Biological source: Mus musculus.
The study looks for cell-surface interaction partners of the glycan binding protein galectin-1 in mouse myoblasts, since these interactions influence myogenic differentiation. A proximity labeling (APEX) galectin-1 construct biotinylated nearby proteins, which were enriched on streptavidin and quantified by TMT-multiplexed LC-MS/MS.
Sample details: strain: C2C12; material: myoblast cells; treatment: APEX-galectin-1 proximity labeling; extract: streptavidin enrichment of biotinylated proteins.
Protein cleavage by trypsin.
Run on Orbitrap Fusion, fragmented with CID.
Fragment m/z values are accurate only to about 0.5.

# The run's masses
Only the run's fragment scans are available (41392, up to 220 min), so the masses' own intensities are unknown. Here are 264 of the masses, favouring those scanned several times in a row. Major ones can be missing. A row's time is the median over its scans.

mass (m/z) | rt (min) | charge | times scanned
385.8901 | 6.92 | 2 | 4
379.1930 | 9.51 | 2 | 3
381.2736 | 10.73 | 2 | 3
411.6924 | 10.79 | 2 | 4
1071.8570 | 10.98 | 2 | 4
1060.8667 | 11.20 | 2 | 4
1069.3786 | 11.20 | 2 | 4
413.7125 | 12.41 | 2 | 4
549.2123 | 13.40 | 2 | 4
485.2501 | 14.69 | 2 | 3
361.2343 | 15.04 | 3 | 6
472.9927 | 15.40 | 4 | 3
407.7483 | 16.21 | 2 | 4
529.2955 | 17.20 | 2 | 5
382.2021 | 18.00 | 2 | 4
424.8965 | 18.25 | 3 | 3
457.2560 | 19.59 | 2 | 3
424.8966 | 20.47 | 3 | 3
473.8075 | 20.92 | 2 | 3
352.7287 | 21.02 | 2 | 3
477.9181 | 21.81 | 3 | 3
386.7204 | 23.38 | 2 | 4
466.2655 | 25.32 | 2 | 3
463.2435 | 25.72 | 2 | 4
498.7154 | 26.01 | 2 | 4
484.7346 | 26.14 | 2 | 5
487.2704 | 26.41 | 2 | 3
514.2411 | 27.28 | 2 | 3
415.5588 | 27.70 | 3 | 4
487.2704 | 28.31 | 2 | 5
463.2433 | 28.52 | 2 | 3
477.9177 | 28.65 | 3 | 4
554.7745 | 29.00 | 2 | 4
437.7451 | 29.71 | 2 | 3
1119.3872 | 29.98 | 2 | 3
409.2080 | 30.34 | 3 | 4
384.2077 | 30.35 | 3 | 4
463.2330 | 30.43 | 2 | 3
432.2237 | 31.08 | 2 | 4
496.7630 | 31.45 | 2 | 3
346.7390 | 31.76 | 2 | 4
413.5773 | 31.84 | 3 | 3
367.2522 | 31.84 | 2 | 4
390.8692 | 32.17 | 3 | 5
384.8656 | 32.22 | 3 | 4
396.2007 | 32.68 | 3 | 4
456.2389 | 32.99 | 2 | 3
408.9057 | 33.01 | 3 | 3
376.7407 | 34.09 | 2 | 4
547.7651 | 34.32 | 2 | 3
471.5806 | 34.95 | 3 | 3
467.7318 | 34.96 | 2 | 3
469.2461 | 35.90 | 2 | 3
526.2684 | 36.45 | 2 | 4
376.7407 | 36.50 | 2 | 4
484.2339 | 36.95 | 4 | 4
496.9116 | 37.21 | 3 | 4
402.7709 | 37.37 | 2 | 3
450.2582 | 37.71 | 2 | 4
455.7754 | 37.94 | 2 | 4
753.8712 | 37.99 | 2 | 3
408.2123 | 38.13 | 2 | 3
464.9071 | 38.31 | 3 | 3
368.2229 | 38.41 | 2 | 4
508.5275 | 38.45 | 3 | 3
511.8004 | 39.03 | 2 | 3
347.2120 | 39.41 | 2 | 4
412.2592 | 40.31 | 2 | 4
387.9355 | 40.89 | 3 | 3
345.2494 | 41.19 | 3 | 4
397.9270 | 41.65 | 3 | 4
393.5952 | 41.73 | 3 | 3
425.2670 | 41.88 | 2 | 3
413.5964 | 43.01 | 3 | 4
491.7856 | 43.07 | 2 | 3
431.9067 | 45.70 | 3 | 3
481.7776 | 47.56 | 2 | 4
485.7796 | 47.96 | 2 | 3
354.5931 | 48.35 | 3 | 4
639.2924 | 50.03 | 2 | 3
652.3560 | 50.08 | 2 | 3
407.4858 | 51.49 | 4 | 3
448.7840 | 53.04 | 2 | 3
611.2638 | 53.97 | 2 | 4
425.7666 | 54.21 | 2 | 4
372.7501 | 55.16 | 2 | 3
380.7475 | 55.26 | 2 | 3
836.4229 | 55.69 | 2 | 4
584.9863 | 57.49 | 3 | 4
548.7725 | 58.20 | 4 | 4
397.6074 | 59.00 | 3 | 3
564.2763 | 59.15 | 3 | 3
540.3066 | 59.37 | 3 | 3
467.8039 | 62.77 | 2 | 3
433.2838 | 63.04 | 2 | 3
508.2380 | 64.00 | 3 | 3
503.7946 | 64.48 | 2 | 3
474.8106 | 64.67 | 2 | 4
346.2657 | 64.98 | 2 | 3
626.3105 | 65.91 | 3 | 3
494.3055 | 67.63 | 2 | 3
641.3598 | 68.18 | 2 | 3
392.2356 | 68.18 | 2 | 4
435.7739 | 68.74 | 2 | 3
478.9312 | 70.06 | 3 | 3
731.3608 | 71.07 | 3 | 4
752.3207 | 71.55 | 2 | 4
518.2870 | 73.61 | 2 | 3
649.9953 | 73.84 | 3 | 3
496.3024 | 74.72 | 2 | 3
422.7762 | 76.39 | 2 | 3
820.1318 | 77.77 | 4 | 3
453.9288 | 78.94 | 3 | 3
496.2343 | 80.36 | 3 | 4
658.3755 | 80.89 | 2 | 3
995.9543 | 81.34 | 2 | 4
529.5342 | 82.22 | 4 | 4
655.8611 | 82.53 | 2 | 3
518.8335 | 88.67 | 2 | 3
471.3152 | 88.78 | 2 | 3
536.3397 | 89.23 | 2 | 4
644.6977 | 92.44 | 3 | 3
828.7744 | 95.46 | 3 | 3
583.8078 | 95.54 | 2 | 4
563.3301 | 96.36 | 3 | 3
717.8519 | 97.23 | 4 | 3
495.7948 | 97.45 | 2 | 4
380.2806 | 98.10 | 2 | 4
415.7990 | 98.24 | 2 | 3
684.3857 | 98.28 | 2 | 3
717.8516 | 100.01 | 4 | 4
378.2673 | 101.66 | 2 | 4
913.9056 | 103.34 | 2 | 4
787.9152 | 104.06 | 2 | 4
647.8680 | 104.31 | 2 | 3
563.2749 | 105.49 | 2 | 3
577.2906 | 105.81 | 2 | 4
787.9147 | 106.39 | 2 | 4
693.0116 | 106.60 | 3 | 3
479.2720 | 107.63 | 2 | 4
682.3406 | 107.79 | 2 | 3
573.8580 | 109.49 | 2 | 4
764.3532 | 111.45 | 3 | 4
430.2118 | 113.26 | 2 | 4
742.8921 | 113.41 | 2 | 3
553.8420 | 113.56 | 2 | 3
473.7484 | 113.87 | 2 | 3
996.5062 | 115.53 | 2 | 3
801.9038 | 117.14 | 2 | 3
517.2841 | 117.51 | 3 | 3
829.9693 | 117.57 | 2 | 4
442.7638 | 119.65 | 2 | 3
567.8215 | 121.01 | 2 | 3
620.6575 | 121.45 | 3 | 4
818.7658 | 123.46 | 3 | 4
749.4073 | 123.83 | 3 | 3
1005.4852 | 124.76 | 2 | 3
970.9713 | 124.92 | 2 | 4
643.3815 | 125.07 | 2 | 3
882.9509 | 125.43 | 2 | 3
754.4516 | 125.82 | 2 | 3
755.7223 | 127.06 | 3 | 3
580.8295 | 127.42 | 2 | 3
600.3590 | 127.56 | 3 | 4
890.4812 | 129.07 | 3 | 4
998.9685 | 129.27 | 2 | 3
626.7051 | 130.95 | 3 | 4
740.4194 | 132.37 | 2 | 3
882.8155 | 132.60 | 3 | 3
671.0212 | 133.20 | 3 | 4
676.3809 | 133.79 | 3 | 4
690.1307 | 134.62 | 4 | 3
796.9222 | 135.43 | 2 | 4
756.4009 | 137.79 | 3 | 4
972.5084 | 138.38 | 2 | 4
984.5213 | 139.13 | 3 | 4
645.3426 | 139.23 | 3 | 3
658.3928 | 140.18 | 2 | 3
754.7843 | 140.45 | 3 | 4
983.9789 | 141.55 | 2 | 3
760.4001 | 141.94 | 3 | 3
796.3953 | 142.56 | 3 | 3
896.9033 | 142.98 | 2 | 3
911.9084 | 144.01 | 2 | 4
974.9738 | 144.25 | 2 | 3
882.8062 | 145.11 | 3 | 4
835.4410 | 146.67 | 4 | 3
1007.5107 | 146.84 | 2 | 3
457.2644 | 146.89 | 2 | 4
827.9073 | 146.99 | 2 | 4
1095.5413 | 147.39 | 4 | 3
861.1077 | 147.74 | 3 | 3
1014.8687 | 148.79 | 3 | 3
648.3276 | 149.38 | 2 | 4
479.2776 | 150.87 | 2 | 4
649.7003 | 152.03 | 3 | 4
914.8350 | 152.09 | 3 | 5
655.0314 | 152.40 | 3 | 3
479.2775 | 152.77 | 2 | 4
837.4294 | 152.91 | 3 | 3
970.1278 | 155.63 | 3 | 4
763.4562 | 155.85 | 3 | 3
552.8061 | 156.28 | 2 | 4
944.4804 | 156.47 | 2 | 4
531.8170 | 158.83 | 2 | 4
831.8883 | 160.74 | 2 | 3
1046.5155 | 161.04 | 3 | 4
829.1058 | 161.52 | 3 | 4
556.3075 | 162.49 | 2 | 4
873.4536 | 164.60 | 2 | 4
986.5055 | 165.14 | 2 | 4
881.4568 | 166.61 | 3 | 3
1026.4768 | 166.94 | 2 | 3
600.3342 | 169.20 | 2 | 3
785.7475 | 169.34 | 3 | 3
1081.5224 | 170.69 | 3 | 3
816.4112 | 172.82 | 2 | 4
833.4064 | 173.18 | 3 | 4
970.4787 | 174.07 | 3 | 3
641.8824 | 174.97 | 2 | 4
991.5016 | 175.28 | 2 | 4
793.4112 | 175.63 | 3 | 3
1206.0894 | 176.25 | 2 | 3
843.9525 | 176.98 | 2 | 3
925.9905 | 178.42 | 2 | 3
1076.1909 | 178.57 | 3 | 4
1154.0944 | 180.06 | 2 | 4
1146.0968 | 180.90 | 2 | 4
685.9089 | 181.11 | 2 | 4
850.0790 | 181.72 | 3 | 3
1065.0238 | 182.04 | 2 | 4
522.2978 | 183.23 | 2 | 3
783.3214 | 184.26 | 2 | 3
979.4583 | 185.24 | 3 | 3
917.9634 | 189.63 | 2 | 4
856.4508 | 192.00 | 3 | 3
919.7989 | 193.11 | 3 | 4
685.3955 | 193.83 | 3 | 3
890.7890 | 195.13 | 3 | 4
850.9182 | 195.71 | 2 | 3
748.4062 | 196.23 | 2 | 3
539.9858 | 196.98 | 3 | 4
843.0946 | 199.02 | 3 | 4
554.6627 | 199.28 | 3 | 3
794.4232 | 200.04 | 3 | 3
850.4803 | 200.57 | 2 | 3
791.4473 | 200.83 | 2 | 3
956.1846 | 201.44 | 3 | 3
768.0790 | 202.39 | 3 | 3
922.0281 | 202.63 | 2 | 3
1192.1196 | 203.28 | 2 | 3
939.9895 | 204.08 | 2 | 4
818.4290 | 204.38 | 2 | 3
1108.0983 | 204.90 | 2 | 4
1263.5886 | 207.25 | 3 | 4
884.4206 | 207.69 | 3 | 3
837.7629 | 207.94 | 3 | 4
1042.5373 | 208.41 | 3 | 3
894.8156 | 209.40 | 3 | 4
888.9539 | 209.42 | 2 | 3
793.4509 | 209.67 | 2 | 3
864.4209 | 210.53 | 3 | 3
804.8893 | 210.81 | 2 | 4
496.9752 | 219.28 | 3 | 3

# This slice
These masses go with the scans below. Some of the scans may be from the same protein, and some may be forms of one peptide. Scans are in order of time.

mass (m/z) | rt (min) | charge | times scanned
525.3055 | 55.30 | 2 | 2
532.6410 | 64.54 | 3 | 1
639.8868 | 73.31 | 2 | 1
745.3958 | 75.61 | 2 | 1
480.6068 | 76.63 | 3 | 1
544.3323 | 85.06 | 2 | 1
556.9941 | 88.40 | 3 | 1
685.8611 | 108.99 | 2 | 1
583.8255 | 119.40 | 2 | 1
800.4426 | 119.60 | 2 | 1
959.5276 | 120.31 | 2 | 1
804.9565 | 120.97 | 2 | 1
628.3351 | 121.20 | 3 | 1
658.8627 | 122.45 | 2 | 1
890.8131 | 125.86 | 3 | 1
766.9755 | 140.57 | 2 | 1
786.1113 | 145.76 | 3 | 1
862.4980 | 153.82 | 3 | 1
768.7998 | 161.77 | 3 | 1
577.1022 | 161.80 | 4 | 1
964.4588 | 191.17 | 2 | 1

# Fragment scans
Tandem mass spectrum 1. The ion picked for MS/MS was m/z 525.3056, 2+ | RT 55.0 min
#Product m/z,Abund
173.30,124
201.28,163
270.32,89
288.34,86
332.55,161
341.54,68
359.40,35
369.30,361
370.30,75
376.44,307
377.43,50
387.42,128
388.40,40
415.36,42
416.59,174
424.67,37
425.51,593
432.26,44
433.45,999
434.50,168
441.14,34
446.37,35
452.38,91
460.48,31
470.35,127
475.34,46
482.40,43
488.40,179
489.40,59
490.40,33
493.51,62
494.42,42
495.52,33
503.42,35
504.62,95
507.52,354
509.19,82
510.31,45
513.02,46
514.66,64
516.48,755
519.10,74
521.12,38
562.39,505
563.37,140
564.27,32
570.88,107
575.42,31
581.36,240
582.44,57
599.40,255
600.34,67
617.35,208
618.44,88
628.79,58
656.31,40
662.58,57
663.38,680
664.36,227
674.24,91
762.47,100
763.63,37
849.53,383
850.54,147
Likeliest peptide: TVSVTEGK[+229.1629]
Est. probability: 0.99
From: Prostaglandin F2 receptor negative regulator (Ptgfrn, Q9WV91)
Fragment matches: 173.30 = a(2), 201.28 = b(2), 270.32 = b(3)-H2O, 288.34 = b(3), 332.55 = y(4)²⁺, 369.30 = b(4)-H2O, 370.30 = b(4)-H2O M+1, 376.44 = y(1), 377.43 = y(1) M+1, 387.42 = b(4), 388.40 = b(4) M+1, 415.36 = y(2)-H2O, 425.51 = y(6)²⁺, 433.45 = y(2), 434.50 = y(2) M+1, 470.35 = b(5)-H2O, 488.40 = b(5), 489.40 = b(5) M+1, 516.48 = precursor-H2O²⁺, 562.39 = y(3), 563.37 = y(3) M+1, 599.40 = b(6)-H2O, 600.34 = b(6)-H2O M+1, 617.35 = b(6), 618.44 = b(6) M+1, 656.31 = b(7)-H2O, 663.38 = y(4), 664.36 = y(4) M+1, 674.24 = b(7), 762.47 = y(5), 763.63 = y(5) M+1, 849.53 = y(6), 850.54 = y(6) M+1

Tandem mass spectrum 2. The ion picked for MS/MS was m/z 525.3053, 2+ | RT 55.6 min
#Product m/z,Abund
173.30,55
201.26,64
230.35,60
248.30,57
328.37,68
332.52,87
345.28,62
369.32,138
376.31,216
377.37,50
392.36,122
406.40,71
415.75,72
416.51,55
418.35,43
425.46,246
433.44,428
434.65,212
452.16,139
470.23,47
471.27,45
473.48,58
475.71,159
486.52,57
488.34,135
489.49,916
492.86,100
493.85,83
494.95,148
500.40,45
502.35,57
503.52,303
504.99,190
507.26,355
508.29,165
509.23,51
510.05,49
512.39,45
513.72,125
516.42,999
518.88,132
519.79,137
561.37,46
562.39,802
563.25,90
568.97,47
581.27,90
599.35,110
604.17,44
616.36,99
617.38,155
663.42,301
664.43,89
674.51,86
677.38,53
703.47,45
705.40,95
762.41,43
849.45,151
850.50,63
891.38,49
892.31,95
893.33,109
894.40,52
Same precursor as scan 1. The peaks in common include that scan's y(1), y(2), y(3), y(4), y(4)²⁺, y(5), y(6) and y(6)²⁺.
Likeliest peptide: TVSVTEGK[+229.1629]
Est. probability: 0.99
From: Prostaglandin F2 receptor negative regulator (Ptgfrn, Q9WV91)
Fragment matches: 173.30 = a(2), 201.26 = b(2), 332.52 = y(4)²⁺, 369.32 = b(4)-H2O, 376.31 = y(1), 377.37 = y(1) M+1, 425.46 = y(6)²⁺, 433.44 = y(2), 470.23 = b(5)-H2O, 488.34 = b(5), 516.42 = precursor-H2O²⁺, 562.39 = y(3), 563.25 = y(3) M+1, 599.35 = b(6)-H2O, 617.38 = b(6), 663.42 = y(4), 664.43 = y(4) M+1, 674.51 = b(7), 762.41 = y(5), 849.45 = y(6), 850.50 = y(6) M+1

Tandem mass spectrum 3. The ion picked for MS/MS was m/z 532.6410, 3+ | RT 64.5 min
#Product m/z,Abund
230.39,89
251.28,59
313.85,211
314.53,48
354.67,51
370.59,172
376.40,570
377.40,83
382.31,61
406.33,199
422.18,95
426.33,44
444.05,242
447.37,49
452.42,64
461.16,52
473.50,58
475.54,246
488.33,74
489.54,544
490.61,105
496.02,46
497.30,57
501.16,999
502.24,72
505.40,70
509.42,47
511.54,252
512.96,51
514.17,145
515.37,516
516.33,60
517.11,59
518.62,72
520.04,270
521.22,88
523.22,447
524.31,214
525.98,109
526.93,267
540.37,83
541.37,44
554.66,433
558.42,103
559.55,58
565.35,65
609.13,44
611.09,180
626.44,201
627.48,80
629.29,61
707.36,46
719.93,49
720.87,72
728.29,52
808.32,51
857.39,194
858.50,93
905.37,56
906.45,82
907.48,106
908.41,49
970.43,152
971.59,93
Likeliest peptide: RTANDAVELHIK[+229.1629]
Est. probability: 0.99
From: Prostaglandin F2 receptor negative regulator (Ptgfrn, Q9WV91)
Fragment matches: 313.85 = y(3)²⁺, 376.40 = y(1), 377.40 = y(1) M+1, 475.54 = y(6)-H2O²⁺, 489.54 = y(2), 490.61 = y(2) M+1, 520.04 = y(7)²⁺, 526.93 = precursor-H2O³⁺, 540.37 = b(5)-H2O, 554.66 = b(10)²⁺, 558.42 = b(5), 611.09 = b(11)²⁺, 626.44 = y(3), 627.48 = y(3) M+1, 629.29 = b(6), 728.29 = b(7), 857.39 = b(8), 858.50 = b(8) M+1, 970.43 = b(9), 971.59 = b(9) M+1

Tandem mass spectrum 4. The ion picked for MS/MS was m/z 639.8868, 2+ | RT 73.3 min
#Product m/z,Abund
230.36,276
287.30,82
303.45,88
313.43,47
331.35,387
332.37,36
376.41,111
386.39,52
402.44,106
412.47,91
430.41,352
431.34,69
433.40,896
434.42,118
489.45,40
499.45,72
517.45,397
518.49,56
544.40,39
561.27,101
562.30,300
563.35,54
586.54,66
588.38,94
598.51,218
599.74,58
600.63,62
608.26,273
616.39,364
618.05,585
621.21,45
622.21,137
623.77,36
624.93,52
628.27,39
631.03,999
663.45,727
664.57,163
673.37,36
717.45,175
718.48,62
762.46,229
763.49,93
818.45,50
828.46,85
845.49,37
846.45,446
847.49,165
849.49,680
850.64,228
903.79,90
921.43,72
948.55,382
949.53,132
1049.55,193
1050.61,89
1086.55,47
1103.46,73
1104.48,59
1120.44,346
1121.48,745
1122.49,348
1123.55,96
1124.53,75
Relative to scan 1, this peptide measures about 229.16 Da heavier. Shared peaks include scan 1's y(1), y(2), y(3), y(4), y(5) and y(6). Shifted by that mass: scan 1's b(2) to 430.41, b(3) to 517.45, b(4) to 616.39, b(5) to 717.45, b(6) to 846.45.
Likeliest peptide: [+229.1629]-TVSVTEGK[+229.1629]
Est. probability: 0.99
From: Prostaglandin F2 receptor negative regulator (Ptgfrn, Q9WV91)
Fragment matches: 331.35 = b(1), 376.41 = y(1), 402.44 = a(2), 430.41 = b(2), 431.34 = b(2) M+1, 433.40 = y(2), 434.42 = y(2) M+1, 489.45 = a(3), 499.45 = b(3)-H2O, 517.45 = b(3), 518.49 = b(3) M+1, 544.40 = y(3)-H2O, 562.30 = y(3), 563.35 = y(3) M+1, 588.38 = a(4), 616.39 = b(4), 631.03 = precursor-H2O²⁺, 663.45 = y(4), 664.57 = y(4) M+1, 717.45 = b(5), 718.48 = b(5) M+1, 762.46 = y(5), 763.49 = y(5) M+1, 818.45 = a(6), 828.46 = b(6)-H2O, 846.45 = b(6), 847.49 = b(6) M+1, 849.49 = y(6), 850.64 = y(6) M+1, 948.55 = y(7), 949.53 = y(7) M+1

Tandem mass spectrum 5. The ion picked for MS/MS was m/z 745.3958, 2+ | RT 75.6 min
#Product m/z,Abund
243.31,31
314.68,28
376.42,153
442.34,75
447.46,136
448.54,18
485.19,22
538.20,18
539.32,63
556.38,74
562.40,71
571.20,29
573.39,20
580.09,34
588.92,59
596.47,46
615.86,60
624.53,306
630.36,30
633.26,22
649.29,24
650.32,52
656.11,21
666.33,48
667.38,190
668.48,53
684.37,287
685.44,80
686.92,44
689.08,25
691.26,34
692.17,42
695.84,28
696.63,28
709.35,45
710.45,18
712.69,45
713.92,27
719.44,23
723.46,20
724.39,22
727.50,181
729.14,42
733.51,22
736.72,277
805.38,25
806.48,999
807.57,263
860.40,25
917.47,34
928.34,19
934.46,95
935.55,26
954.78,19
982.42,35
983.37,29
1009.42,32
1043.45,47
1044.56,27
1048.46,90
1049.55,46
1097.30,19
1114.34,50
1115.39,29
Likeliest peptide: IEAQNQPFDAK[+229.1629]
Est. probability: 0.99
From: Myosin-3 (Myh3, P13541)
Fragment matches: 243.31 = b(2), 376.42 = y(1), 442.34 = b(4), 447.46 = y(2), 448.54 = y(2) M+1, 539.32 = b(5)-NH3, 556.38 = b(5), 562.40 = y(3), 624.53 = y(9)²⁺, 666.33 = b(6)-H2O, 667.38 = b(6)-NH3, 668.48 = b(6)-NH3 M+1, 684.37 = b(6), 685.44 = b(6) M+1, 709.35 = y(4), 710.45 = y(4) M+1, 736.72 = precursor-H2O²⁺, 806.48 = y(5), 807.57 = y(5) M+1, 917.47 = y(6)-NH3, 934.46 = y(6), 935.55 = y(6) M+1, 1043.45 = b(9), 1044.56 = b(9) M+1, 1048.46 = y(7), 1049.55 = y(7) M+1

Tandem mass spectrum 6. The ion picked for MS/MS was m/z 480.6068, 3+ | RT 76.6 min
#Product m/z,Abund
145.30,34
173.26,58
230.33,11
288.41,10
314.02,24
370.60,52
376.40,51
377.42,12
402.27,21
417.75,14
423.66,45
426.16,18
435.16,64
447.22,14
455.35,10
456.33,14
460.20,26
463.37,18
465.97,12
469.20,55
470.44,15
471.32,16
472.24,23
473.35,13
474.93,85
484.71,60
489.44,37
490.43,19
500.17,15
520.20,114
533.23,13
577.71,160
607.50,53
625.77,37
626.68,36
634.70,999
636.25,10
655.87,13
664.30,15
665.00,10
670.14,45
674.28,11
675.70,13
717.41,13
Against scan 3, this peptide measures about 156.10 Da lighter. The peaks in common include scan 3's y(1), y(2), y(3)²⁺ and y(7)²⁺. Moved by the same mass: that scan's b(5) to 402.27 (b(4) here).
Likeliest peptide: TANDAVELHIK[+229.1629]
Est. probability: 0.99
From: Prostaglandin F2 receptor negative regulator (Ptgfrn, Q9WV91)
Fragment matches: 145.30 = a(2), 173.26 = b(2), 314.02 = y(3)²⁺, 370.60 = y(4)²⁺, 376.40 = y(1), 377.42 = y(1) M+1, 402.27 = b(4), 435.16 = y(5)²⁺, 474.93 = precursor-H2O³⁺, 484.71 = y(6)²⁺, 489.44 = y(2), 520.20 = y(7)²⁺, 577.71 = y(8)²⁺, 634.70 = y(9)²⁺, 670.14 = y(10)²⁺

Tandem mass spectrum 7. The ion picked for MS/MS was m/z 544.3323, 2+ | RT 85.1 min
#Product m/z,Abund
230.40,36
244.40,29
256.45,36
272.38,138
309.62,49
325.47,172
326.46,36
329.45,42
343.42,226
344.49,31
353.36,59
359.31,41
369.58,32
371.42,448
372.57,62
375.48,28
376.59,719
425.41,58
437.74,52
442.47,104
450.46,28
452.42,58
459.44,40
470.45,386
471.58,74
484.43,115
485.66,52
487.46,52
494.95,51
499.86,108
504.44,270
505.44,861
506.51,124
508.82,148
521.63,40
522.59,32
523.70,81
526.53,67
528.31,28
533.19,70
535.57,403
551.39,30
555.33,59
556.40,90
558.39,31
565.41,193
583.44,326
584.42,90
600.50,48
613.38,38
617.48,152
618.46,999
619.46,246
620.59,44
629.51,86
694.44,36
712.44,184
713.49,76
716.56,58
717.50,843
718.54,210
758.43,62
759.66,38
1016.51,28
Likeliest peptide: VDGVVLEK[+229.1629]
Est. probability: 0.99
From: Prostaglandin F2 receptor negative regulator (Ptgfrn, Q9WV91)
Fragment matches: 272.38 = b(3), 353.36 = b(4)-H2O, 371.42 = b(4), 372.57 = b(4) M+1, 376.59 = y(1), 442.47 = a(5), 452.42 = b(5)-H2O, 470.45 = b(5), 471.58 = b(5) M+1, 487.46 = y(2)-H2O, 494.95 = y(7)²⁺, 505.44 = y(2), 506.51 = y(2) M+1, 535.57 = precursor-H2O²⁺, 565.41 = b(6)-H2O, 583.44 = b(6), 584.42 = b(6) M+1, 600.50 = y(3)-H2O, 618.46 = y(3), 619.46 = y(3) M+1, 694.44 = b(7)-H2O, 712.44 = b(7), 713.49 = b(7) M+1, 717.50 = y(4), 718.54 = y(4) M+1

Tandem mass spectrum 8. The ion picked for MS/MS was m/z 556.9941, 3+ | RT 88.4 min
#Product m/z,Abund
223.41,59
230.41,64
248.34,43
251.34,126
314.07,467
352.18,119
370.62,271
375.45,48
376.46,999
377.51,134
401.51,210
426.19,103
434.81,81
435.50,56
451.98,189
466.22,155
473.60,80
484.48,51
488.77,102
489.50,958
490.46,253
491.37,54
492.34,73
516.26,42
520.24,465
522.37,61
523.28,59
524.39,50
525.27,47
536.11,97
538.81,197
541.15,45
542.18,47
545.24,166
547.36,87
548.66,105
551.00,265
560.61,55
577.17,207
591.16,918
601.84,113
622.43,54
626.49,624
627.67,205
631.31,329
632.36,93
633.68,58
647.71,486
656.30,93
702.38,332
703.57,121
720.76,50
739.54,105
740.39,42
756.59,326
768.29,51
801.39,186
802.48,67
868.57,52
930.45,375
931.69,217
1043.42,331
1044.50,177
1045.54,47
Compared with scan 6, the neutral mass is about 229.16 Da heavier. Recurring here: that scan's y(1), y(2), y(5)²⁺, y(6)²⁺ and y(7)²⁺. Shifted by that mass: that scan's b(4) to 631.31.
Likeliest peptide: [+229.1629]-TANDAVELHIK[+229.1629]
Est. probability: 0.99
From: Prostaglandin F2 receptor negative regulator (Ptgfrn, Q9WV91)
Fragment matches: 352.18 = b(5)²⁺, 376.46 = y(1), 377.51 = y(1) M+1, 401.51 = b(6)²⁺, 434.81 = y(5)²⁺, 466.22 = b(7)²⁺, 484.48 = y(6)²⁺, 489.50 = y(2), 490.46 = y(2) M+1, 516.26 = b(3), 520.24 = y(7)²⁺, 522.37 = b(8)²⁺, 551.00 = precursor-H2O³⁺, 577.17 = y(8)²⁺, 591.16 = b(9)²⁺, 626.49 = y(3), 627.67 = y(3) M+1, 631.31 = b(4), 632.36 = b(4) M+1, 647.71 = b(10)²⁺, 702.38 = b(5), 703.57 = b(5) M+1, 739.54 = y(4), 740.39 = y(4) M+1, 801.39 = b(6), 802.48 = b(6) M+1, 868.57 = y(5), 930.45 = b(7), 1043.42 = b(8), 1044.50 = b(8) M+1

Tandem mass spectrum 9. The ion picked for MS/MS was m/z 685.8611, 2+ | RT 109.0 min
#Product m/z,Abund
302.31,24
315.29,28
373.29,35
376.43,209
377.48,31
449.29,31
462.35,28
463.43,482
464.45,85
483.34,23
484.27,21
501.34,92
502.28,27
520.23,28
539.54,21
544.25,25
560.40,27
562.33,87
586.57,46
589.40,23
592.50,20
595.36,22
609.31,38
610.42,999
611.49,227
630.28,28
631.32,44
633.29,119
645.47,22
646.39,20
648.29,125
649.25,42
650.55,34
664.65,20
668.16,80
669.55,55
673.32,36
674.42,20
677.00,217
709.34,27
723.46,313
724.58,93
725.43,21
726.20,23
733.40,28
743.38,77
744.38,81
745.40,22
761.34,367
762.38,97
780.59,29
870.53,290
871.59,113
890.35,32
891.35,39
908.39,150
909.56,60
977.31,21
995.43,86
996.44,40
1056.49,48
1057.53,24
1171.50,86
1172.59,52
Likeliest peptide: AQDGEFIFSK[+229.1629]
Est. probability: 0.99
From: Prostaglandin F2 receptor negative regulator (Ptgfrn, Q9WV91)
Fragment matches: 376.43 = y(1), 377.48 = y(1) M+1, 463.43 = y(2), 464.45 = y(2) M+1, 501.34 = b(5), 502.28 = b(5) M+1, 610.42 = y(3), 611.49 = y(3) M+1, 630.28 = b(6)-H2O, 631.32 = b(6)-NH3, 648.29 = b(6), 649.25 = b(6) M+1, 650.55 = y(9)²⁺, 677.00 = precursor-H2O²⁺, 723.46 = y(4), 724.58 = y(4) M+1, 733.40 = a(7), 743.38 = b(7)-H2O, 744.38 = b(7)-NH3, 745.40 = b(7)-NH3 M+1, 761.34 = b(7), 762.38 = b(7) M+1, 870.53 = y(5), 871.59 = y(5) M+1, 890.35 = b(8)-H2O, 891.35 = b(8)-NH3, 908.39 = b(8), 909.56 = b(8) M+1, 995.43 = b(9), 996.44 = b(9) M+1, 1171.50 = y(8), 1172.59 = y(8) M+1

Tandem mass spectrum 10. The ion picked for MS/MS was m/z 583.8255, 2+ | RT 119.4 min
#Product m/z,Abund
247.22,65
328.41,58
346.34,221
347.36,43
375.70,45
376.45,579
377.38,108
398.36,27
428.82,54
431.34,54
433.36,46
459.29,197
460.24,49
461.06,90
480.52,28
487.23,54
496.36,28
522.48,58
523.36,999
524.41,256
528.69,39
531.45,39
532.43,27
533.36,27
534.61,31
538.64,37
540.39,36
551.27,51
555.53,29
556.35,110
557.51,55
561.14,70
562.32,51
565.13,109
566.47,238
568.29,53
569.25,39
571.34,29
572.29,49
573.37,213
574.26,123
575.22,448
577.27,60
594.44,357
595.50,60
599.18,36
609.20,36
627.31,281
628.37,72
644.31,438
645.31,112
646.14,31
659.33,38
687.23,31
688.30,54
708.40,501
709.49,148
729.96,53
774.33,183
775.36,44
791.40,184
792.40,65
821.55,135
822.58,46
Likeliest peptide: MDVLNAFK[+229.1629]
Est. probability: 0.99
From: Prostaglandin F2 receptor negative regulator (Ptgfrn, Q9WV91)
Fragment matches: 247.22 = b(2), 376.45 = y(1), 377.38 = y(1) M+1, 459.29 = b(4), 460.24 = b(4) M+1, 461.06 = y(6)²⁺, 523.36 = y(2), 524.41 = y(2) M+1, 556.35 = b(5)-NH3, 573.37 = b(5), 575.22 = precursor-H2O²⁺, 594.44 = y(3), 595.50 = y(3) M+1, 627.31 = b(6)-NH3, 628.37 = b(6)-NH3 M+1, 644.31 = b(6), 645.31 = b(6) M+1, 708.40 = y(4), 709.49 = y(4) M+1, 774.33 = b(7)-NH3, 775.36 = b(7)-NH3 M+1, 791.40 = b(7), 792.40 = b(7) M+1, 821.55 = y(5), 822.58 = y(5) M+1

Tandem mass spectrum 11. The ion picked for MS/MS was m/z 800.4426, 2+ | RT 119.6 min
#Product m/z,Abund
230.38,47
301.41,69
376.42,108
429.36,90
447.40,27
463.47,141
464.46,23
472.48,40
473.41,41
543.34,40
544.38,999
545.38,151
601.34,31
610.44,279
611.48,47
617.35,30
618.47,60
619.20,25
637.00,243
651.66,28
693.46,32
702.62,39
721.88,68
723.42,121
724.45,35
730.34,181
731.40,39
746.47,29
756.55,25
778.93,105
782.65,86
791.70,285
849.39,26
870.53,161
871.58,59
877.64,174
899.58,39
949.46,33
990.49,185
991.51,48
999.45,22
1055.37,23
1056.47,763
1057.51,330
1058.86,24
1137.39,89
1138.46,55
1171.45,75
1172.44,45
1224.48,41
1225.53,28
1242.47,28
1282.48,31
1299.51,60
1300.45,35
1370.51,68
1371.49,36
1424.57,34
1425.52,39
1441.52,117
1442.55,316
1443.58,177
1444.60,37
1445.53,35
Against scan 9, the neutral mass is about 229.16 Da heavier. Shared peaks include that scan's y(1), y(2), y(3), y(4) and y(5). Moved by the same mass: scan 9's b(5) to 730.34, b(6) to 877.64, b(7) to 990.49, b(8) to 1137.39, b(9) to 1224.48.
Likeliest peptide: [+229.1629]-AQDGEFIFSK[+229.1629]
Est. probability: 0.99
From: Prostaglandin F2 receptor negative regulator (Ptgfrn, Q9WV91)
Fragment matches: 301.41 = b(1), 376.42 = y(1), 429.36 = b(2), 463.47 = y(2), 464.46 = y(2) M+1, 544.38 = b(3), 545.38 = b(3) M+1, 601.34 = b(4), 610.44 = y(3), 611.48 = y(3) M+1, 723.42 = y(4), 724.45 = y(4) M+1, 730.34 = b(5), 731.40 = b(5) M+1, 791.70 = precursor-H2O²⁺, 870.53 = y(5), 871.58 = y(5) M+1, 877.64 = b(6), 990.49 = b(7), 991.51 = b(7) M+1, 1056.47 = y(7), 1057.51 = y(7) M+1, 1137.39 = b(8), 1138.46 = b(8) M+1, 1224.48 = b(9), 1225.53 = b(9) M+1

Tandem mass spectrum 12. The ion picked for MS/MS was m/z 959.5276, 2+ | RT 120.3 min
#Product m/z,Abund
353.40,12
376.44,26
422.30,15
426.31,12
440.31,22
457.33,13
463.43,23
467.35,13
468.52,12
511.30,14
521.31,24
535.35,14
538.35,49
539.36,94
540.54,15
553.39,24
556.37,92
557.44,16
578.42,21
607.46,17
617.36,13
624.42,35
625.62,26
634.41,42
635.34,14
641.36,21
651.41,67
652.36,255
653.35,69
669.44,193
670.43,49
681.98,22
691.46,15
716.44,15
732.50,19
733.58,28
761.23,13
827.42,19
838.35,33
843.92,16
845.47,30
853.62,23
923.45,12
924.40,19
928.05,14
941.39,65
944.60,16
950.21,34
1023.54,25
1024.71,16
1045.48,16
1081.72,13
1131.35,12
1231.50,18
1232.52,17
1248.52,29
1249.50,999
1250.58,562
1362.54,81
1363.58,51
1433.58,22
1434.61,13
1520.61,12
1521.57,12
Likeliest peptide: VLNASAIPEGQFIDSK[+229.1629]
Est. probability: 0.99
From: Myosin-3 (Myh3, P13541) (or a close relative)
Fragment matches: 376.44 = y(1), 463.43 = y(2), 538.35 = b(6)-H2O, 539.36 = b(6)-NH3, 540.54 = b(6)-NH3 M+1, 556.37 = b(6), 557.44 = b(6) M+1, 578.42 = y(3), 641.36 = a(7), 651.41 = b(7)-H2O, 652.36 = b(7)-NH3, 653.35 = b(7)-NH3 M+1, 669.44 = b(7), 670.43 = b(7) M+1, 681.98 = y(10)²⁺, 838.35 = y(5), 853.62 = y(14)²⁺, 1023.54 = y(7), 1024.71 = y(7) M+1, 1249.50 = y(9), 1250.58 = y(9) M+1, 1362.54 = y(10), 1363.58 = y(10) M+1, 1433.58 = y(11), 1434.61 = y(11) M+1

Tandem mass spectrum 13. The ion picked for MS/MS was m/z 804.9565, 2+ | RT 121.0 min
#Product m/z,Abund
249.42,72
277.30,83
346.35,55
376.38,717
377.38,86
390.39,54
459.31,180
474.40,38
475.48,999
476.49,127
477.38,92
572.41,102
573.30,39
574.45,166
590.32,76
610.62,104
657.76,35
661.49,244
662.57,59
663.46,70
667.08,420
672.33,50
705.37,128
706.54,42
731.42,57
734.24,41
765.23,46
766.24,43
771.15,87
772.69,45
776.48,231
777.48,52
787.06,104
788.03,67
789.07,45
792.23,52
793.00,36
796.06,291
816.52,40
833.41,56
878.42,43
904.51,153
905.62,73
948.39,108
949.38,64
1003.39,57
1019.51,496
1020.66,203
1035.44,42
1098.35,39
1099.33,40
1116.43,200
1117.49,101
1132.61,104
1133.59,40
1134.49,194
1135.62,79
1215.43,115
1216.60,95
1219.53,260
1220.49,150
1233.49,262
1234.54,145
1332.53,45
Likeliest peptide: YIISLDQDSVVK[+229.1629]
Est. probability: 0.99
From: Prostaglandin F2 receptor negative regulator (Ptgfrn, Q9WV91)
Fragment matches: 277.30 = b(2), 376.38 = y(1), 377.38 = y(1) M+1, 390.39 = b(3), 459.31 = b(4)-H2O, 475.48 = y(2), 476.49 = y(2) M+1, 572.41 = b(5)-H2O, 573.30 = b(5)-H2O M+1, 574.45 = y(3), 590.32 = b(5), 610.62 = y(9)²⁺, 661.49 = y(4), 662.57 = y(4) M+1, 667.08 = y(10)²⁺, 705.37 = b(6), 706.54 = b(6) M+1, 776.48 = y(5), 777.48 = y(5) M+1, 796.06 = precursor-H2O²⁺, 816.52 = b(7)-NH3, 833.41 = b(7), 904.51 = y(6), 905.62 = y(6) M+1, 948.39 = b(8), 949.38 = b(8) M+1, 1019.51 = y(7), 1020.66 = y(7) M+1, 1035.44 = b(9), 1116.43 = b(10)-H2O, 1132.61 = y(8), 1133.59 = y(8) M+1, 1134.49 = b(10), 1135.62 = b(10) M+1, 1219.53 = y(9), 1220.49 = y(9) M+1, 1233.49 = b(11), 1234.54 = b(11) M+1

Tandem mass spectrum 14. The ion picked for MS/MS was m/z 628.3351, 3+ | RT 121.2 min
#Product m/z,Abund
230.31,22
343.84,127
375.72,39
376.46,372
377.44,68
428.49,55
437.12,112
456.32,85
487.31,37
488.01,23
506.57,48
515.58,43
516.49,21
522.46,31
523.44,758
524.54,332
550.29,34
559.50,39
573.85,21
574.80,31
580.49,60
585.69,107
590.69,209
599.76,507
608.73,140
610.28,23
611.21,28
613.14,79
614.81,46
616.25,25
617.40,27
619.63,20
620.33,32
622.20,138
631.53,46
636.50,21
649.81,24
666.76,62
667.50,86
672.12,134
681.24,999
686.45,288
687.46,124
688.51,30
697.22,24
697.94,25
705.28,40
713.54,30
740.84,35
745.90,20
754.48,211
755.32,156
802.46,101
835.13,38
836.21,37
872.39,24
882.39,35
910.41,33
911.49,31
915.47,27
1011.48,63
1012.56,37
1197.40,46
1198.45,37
Likeliest peptide: VDDVRPEVTWYFK[+229.1629]
Est. probability: 0.99
From: Prostaglandin F2 receptor negative regulator (Ptgfrn, Q9WV91)
Fragment matches: 343.84 = y(3)²⁺, 376.46 = y(1), 377.44 = y(1) M+1, 437.12 = y(4)²⁺, 523.44 = y(2), 524.54 = y(2) M+1, 599.76 = b(10)²⁺, 672.12 = b(11)-H2O²⁺, 681.24 = b(11)²⁺, 686.45 = y(3), 687.46 = y(3) M+1, 754.48 = b(12)²⁺, 835.13 = y(11)²⁺, 910.41 = b(8), 1011.48 = b(9), 1012.56 = b(9) M+1

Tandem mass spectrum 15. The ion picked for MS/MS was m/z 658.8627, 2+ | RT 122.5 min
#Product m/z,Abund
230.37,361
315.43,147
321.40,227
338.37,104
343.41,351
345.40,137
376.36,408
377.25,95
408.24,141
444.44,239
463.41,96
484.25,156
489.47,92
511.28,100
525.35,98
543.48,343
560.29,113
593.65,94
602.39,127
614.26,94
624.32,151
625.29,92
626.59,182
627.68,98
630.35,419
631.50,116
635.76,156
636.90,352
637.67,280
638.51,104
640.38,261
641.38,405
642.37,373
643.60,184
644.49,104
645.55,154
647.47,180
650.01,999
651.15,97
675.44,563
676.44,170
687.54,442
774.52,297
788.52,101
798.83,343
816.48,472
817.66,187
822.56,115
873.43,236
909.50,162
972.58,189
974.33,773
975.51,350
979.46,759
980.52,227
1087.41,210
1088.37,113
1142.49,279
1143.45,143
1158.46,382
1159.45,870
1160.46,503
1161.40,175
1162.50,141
Likeliest peptide: [+229.1629]-LTVSWYYR
Est. probability: 0.99
From: Prostaglandin F2 receptor negative regulator (Ptgfrn, Q9WV91)
Fragment matches: 315.43 = a(1), 338.37 = y(2), 343.41 = b(1), 444.44 = b(2), 484.25 = y(3)-NH3, 525.35 = b(3)-H2O, 543.48 = b(3), 630.35 = b(4), 631.50 = b(4) M+1, 650.01 = precursor-H2O²⁺, 687.54 = y(4), 774.52 = y(5), 816.48 = b(5), 817.66 = b(5) M+1, 873.43 = y(6), 974.33 = y(7), 975.51 = y(7) M+1, 979.46 = b(6), 980.52 = b(6) M+1, 1142.49 = b(7), 1143.45 = b(7) M+1

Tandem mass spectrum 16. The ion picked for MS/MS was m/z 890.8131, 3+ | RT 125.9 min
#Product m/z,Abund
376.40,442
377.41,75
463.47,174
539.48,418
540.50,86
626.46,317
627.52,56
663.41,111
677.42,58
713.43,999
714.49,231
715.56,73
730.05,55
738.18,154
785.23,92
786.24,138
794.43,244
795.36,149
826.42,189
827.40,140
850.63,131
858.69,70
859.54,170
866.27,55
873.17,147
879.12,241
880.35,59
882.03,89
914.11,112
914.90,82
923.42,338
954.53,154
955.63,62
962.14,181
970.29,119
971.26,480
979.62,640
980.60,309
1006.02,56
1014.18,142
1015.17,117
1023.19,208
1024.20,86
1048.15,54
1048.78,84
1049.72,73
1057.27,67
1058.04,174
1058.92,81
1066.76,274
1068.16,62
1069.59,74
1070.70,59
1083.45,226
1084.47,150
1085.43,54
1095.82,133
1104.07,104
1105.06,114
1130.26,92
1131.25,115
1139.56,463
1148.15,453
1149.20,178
Likeliest peptide: SK[+229.1629]ELTTEIDNNIEQISSYK[+229.1629]
Est. probability: 0.99
From: Keratin, type I cytoskeletal 10 (KRT10, P13645, Homo sapiens) (or a close relative), a common contaminant
Fragment matches: 376.40 = y(1), 377.41 = y(1) M+1, 539.48 = y(2), 540.50 = y(2) M+1, 626.46 = y(3), 627.52 = y(3) M+1, 713.43 = y(4), 714.49 = y(4) M+1, 738.18 = b(11)²⁺, 794.43 = b(12)²⁺, 826.42 = y(5), 914.11 = b(14)-H2O²⁺, 923.42 = b(14)²⁺, 954.53 = y(6), 955.63 = y(6) M+1, 979.62 = b(15)²⁺, 1014.18 = b(16)-H2O²⁺, 1023.19 = b(16)²⁺, 1066.76 = b(17)²⁺, 1083.45 = y(7), 1084.47 = y(7) M+1, 1148.15 = b(18)²⁺

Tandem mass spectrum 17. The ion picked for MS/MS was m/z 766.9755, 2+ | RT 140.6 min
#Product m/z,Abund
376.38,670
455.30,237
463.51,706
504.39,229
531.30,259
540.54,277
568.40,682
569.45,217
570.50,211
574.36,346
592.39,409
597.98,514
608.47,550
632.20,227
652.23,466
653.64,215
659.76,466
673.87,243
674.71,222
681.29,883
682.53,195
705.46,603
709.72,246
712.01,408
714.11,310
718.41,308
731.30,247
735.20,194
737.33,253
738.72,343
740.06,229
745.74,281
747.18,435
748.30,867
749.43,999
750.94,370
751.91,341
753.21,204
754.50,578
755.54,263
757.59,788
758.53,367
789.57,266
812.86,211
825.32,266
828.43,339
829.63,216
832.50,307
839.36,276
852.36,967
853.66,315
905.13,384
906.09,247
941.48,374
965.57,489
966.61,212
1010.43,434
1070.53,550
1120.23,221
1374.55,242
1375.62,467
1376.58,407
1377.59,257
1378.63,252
Likeliest peptide: [+229.1629]-GPALIFIESK[+229.1629]
Est. probability: 0.99
From: ADAMTS-like 3 (Adamtsl3, G3UXC7)
Fragment matches: 376.38 = y(1), 455.30 = b(3), 463.51 = y(2), 568.40 = b(4), 569.45 = b(4) M+1, 592.39 = y(3), 681.29 = b(5), 705.46 = y(4), 828.43 = b(6), 852.36 = y(5), 941.48 = b(7), 965.57 = y(6), 966.61 = y(6) M+1, 1070.53 = b(8)

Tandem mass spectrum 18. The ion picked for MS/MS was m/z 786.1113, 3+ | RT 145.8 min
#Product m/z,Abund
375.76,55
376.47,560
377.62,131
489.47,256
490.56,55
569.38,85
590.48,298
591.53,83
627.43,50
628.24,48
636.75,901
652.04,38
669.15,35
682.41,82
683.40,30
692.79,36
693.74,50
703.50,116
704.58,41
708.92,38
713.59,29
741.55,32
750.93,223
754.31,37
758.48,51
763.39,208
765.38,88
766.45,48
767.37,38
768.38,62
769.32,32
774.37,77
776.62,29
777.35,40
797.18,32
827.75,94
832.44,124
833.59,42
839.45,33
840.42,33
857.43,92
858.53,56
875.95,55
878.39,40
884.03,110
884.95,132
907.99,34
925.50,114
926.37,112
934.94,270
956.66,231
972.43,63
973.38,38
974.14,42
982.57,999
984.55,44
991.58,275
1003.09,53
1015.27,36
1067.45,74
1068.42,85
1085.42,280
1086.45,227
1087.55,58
Likeliest peptide: TILSNQTVDIPENVEITLK[+229.1629]
Est. probability: 0.99
From: Large ribosomal subunit protein uL6 (Rpl9, P51410)
Fragment matches: 376.47 = y(1), 377.62 = y(1) M+1, 489.47 = y(2), 490.56 = y(2) M+1, 590.48 = y(3), 591.53 = y(3) M+1, 636.75 = y(9)²⁺, 703.50 = y(4), 704.58 = y(4) M+1, 750.93 = y(11)²⁺, 758.48 = b(7), 763.39 = b(14)²⁺, 827.75 = b(15)²⁺, 832.44 = y(5), 833.59 = y(5) M+1, 839.45 = b(8)-H2O, 857.43 = b(8), 858.53 = b(8) M+1, 884.03 = b(16)²⁺, 925.50 = b(17)-H2O²⁺, 934.94 = b(17)²⁺, 972.43 = b(9), 973.38 = b(9) M+1, 1015.27 = y(16)²⁺, 1085.42 = b(10), 1086.45 = b(10) M+1

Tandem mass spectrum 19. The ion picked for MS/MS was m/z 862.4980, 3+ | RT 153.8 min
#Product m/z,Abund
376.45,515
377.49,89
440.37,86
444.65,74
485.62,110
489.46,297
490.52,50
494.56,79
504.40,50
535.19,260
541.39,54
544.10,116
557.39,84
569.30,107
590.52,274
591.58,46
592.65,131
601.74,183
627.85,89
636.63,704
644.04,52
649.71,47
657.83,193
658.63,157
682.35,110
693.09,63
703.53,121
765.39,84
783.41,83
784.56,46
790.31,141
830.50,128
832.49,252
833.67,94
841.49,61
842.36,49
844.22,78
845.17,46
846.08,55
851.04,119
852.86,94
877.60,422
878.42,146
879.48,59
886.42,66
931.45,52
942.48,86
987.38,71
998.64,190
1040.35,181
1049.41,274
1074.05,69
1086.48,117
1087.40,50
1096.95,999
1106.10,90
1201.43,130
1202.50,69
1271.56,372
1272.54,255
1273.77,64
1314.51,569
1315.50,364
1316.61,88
Against scan 18, this peptide measures about 229.16 Da heavier. The peaks in common include scan 18's y(1), y(2), y(3), y(4), y(5) and y(9)²⁺. Moved by the same mass, divided by the ion's charge: that scan's b(7) to 987.38, b(8) to 1086.48, b(10) to 1314.51, b(14)²⁺ to 877.60, b(15)²⁺ to 942.48.
Likeliest peptide: [+229.1629]-TILSNQTVDIPENVEITLK[+229.1629]
Est. probability: 0.99
From: Large ribosomal subunit protein uL6 (Rpl9, P51410)
Fragment matches: 376.45 = y(1), 377.49 = y(1) M+1, 489.46 = y(2), 490.52 = y(2) M+1, 557.39 = b(3), 590.52 = y(3), 591.58 = y(3) M+1, 601.74 = b(9)²⁺, 636.63 = y(9)²⁺, 657.83 = b(10)²⁺, 693.09 = y(10)²⁺, 703.53 = y(4), 832.49 = y(5), 833.67 = y(5) M+1, 841.49 = y(13)-H2O²⁺, 877.60 = b(14)²⁺, 886.42 = b(6), 931.45 = y(6), 942.48 = b(15)²⁺, 987.38 = b(7), 998.64 = b(16)²⁺, 1040.35 = b(17)-H2O²⁺, 1049.41 = b(17)²⁺, 1086.48 = b(8), 1087.40 = b(8) M+1, 1096.95 = b(18)-H2O²⁺, 1106.10 = b(18)²⁺, 1271.56 = y(9), 1272.54 = y(9) M+1, 1314.51 = b(10), 1315.50 = b(10) M+1

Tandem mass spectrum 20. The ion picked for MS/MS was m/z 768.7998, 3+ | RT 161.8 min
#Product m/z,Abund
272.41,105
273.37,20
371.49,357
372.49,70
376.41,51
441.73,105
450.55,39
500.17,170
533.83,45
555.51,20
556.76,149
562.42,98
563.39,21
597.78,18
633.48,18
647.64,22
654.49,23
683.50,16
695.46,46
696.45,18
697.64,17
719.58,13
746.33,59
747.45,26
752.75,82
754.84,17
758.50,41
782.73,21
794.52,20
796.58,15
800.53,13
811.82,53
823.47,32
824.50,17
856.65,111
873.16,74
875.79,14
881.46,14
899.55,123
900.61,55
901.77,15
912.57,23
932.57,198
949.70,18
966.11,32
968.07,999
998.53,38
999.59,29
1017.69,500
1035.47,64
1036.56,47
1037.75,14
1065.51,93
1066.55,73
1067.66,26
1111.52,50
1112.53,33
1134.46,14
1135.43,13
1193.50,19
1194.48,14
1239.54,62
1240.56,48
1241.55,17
Likeliest peptide: [+229.1629]-AVEVATVVIQPTALQLAVPR
Est. probability: 0.99
From: Prostaglandin F2 receptor negative regulator (Ptgfrn, Q9WV91)
Fragment matches: 272.41 = y(2), 371.49 = y(3), 372.49 = y(3) M+1, 500.17 = b(8)²⁺, 556.76 = b(9)²⁺, 752.75 = y(14)²⁺, 899.55 = b(7), 900.61 = b(7) M+1, 968.07 = b(17)²⁺, 998.53 = b(8), 999.59 = b(8) M+1, 1065.51 = y(10) or b(19)²⁺, 1111.52 = b(9), 1112.53 = b(9) M+1, 1239.54 = b(10), 1240.56 = b(10) M+1

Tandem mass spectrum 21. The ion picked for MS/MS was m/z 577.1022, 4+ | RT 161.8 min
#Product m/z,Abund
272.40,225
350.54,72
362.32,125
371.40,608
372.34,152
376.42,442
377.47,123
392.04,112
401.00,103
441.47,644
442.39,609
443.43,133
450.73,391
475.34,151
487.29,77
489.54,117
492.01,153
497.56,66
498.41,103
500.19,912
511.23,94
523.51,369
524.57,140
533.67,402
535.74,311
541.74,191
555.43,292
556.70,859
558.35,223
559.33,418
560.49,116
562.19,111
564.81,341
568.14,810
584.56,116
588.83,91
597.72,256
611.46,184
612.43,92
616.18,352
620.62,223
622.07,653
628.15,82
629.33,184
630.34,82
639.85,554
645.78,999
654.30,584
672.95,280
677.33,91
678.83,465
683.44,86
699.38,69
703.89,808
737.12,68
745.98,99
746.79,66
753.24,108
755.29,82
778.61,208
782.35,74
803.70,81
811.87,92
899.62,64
Likeliest peptide: [+229.1629]-AVEVATVVIQPTALQLAVPR selected as M+1
Est. probability: 0.99
From: Prostaglandin F2 receptor negative regulator (Ptgfrn, Q9WV91)
Fragment matches: 272.40 = y(2), 350.54 = b(5)²⁺, 371.40 = y(3), 533.67 = y(10)²⁺, 555.43 = y(5), 597.72 = y(11)²⁺, 620.62 = b(10)²⁺, 654.30 = y(12)²⁺, 683.44 = y(6), 699.38 = b(5), 703.89 = y(13)²⁺, 753.24 = y(14)²⁺, 755.29 = b(13)²⁺, 778.61 = y(7)-H2O, 803.70 = y(15)²⁺, 811.87 = b(14)²⁺, 899.62 = b(7)

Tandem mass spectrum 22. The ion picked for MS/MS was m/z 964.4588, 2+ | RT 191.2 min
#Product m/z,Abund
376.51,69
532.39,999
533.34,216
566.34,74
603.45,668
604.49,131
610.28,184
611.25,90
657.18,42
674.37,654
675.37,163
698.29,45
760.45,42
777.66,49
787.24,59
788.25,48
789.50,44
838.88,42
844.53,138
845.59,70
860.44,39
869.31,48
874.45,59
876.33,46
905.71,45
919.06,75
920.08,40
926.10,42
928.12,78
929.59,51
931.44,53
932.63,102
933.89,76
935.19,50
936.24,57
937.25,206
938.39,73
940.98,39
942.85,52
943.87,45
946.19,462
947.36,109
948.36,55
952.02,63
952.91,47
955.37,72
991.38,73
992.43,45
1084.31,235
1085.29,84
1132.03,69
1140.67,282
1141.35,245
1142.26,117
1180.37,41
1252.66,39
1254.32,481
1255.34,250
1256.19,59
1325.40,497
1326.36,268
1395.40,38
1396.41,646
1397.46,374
Likeliest peptide: [+42.0106]-SSDTEM[+15.9949]EVFGIAAPFLR
Est. probability: 0.90
From: Myosin-3 (Myh3, P13541)
Fragment matches: 532.39 = y(4), 533.34 = y(4) M+1, 603.45 = y(5), 604.49 = y(5) M+1, 610.28 = y(11)²⁺, 674.37 = y(6), 675.37 = y(6) M+1, 787.24 = y(7), 844.53 = y(8), 845.59 = y(8) M+1, 937.25 = b(8), 938.39 = b(8) M+1, 955.37 = precursor-H2O²⁺, 991.38 = y(9), 992.43 = y(9) M+1, 1084.31 = b(9), 1085.29 = b(9) M+1, 1141.35 = b(10), 1142.26 = b(10) M+1, 1254.32 = b(11), 1255.34 = b(11) M+1, 1325.40 = b(12), 1326.36 = b(12) M+1, 1396.41 = b(13), 1397.46 = b(13) M+1

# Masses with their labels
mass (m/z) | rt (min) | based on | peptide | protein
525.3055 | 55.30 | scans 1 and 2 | TVSVTEGK[+229.1629] | Ptgfrn
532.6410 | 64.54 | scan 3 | RTANDAVELHIK[+229.1629] | Ptgfrn
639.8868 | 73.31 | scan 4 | [+229.1629]-TVSVTEGK[+229.1629] | Ptgfrn
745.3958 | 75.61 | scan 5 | IEAQNQPFDAK[+229.1629] | Myh3
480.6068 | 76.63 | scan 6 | TANDAVELHIK[+229.1629] | Ptgfrn
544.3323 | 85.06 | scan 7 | VDGVVLEK[+229.1629] | Ptgfrn
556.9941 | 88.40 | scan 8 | [+229.1629]-TANDAVELHIK[+229.1629] | Ptgfrn
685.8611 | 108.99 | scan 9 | AQDGEFIFSK[+229.1629] | Ptgfrn
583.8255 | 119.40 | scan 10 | MDVLNAFK[+229.1629] | Ptgfrn
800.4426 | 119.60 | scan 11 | [+229.1629]-AQDGEFIFSK[+229.1629] | Ptgfrn
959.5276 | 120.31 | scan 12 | VLNASAIPEGQFIDSK[+229.1629] | Myh3 (or a close relative)
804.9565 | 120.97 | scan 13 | YIISLDQDSVVK[+229.1629] | Ptgfrn
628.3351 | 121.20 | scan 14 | VDDVRPEVTWYFK[+229.1629] | Ptgfrn
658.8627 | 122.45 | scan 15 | [+229.1629]-LTVSWYYR | Ptgfrn
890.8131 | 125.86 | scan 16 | SK[+229.1629]ELTTEIDNNIEQISSYK[+229.1629] | KRT10 of Homo sapiens (or a close relative), a contaminant
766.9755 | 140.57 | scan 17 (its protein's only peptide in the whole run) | [+229.1629]-GPALIFIESK[+229.1629] | Adamtsl3 (rests on one peptide)
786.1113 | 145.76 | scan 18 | TILSNQTVDIPENVEITLK[+229.1629] | Rpl9
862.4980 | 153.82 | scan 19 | [+229.1629]-TILSNQTVDIPENVEITLK[+229.1629] | Rpl9
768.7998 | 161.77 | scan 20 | [+229.1629]-AVEVATVVIQPTALQLAVPR | Ptgfrn
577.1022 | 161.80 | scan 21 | [+229.1629]-AVEVATVVIQPTALQLAVPR selected as M+1 | Ptgfrn
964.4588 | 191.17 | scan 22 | [+42.0106]-SSDTEM[+15.9949]EVFGIAAPFLR | Myh3

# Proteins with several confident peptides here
- Scans 1, 2, 3, 4, 6, 7, 8, 9, 10, 11, 13, 14, 15, 20 and 21: 10 peptides of Prostaglandin F2 receptor negative regulator (Ptgfrn, Q9WV91). These scans cover residues 96-107, 266-293, 306-318, 443-450, 483-492, 604-615, 625-632 and 823-830 of its 879 residues.
- Scans 5, 12 and 22: 3 peptides of Myosin-3 (Myh3, P13541). These scans cover residues 2-18, 25-35 and 725-740 of its 1940 residues. 1 of the peptides could also come from a close relative.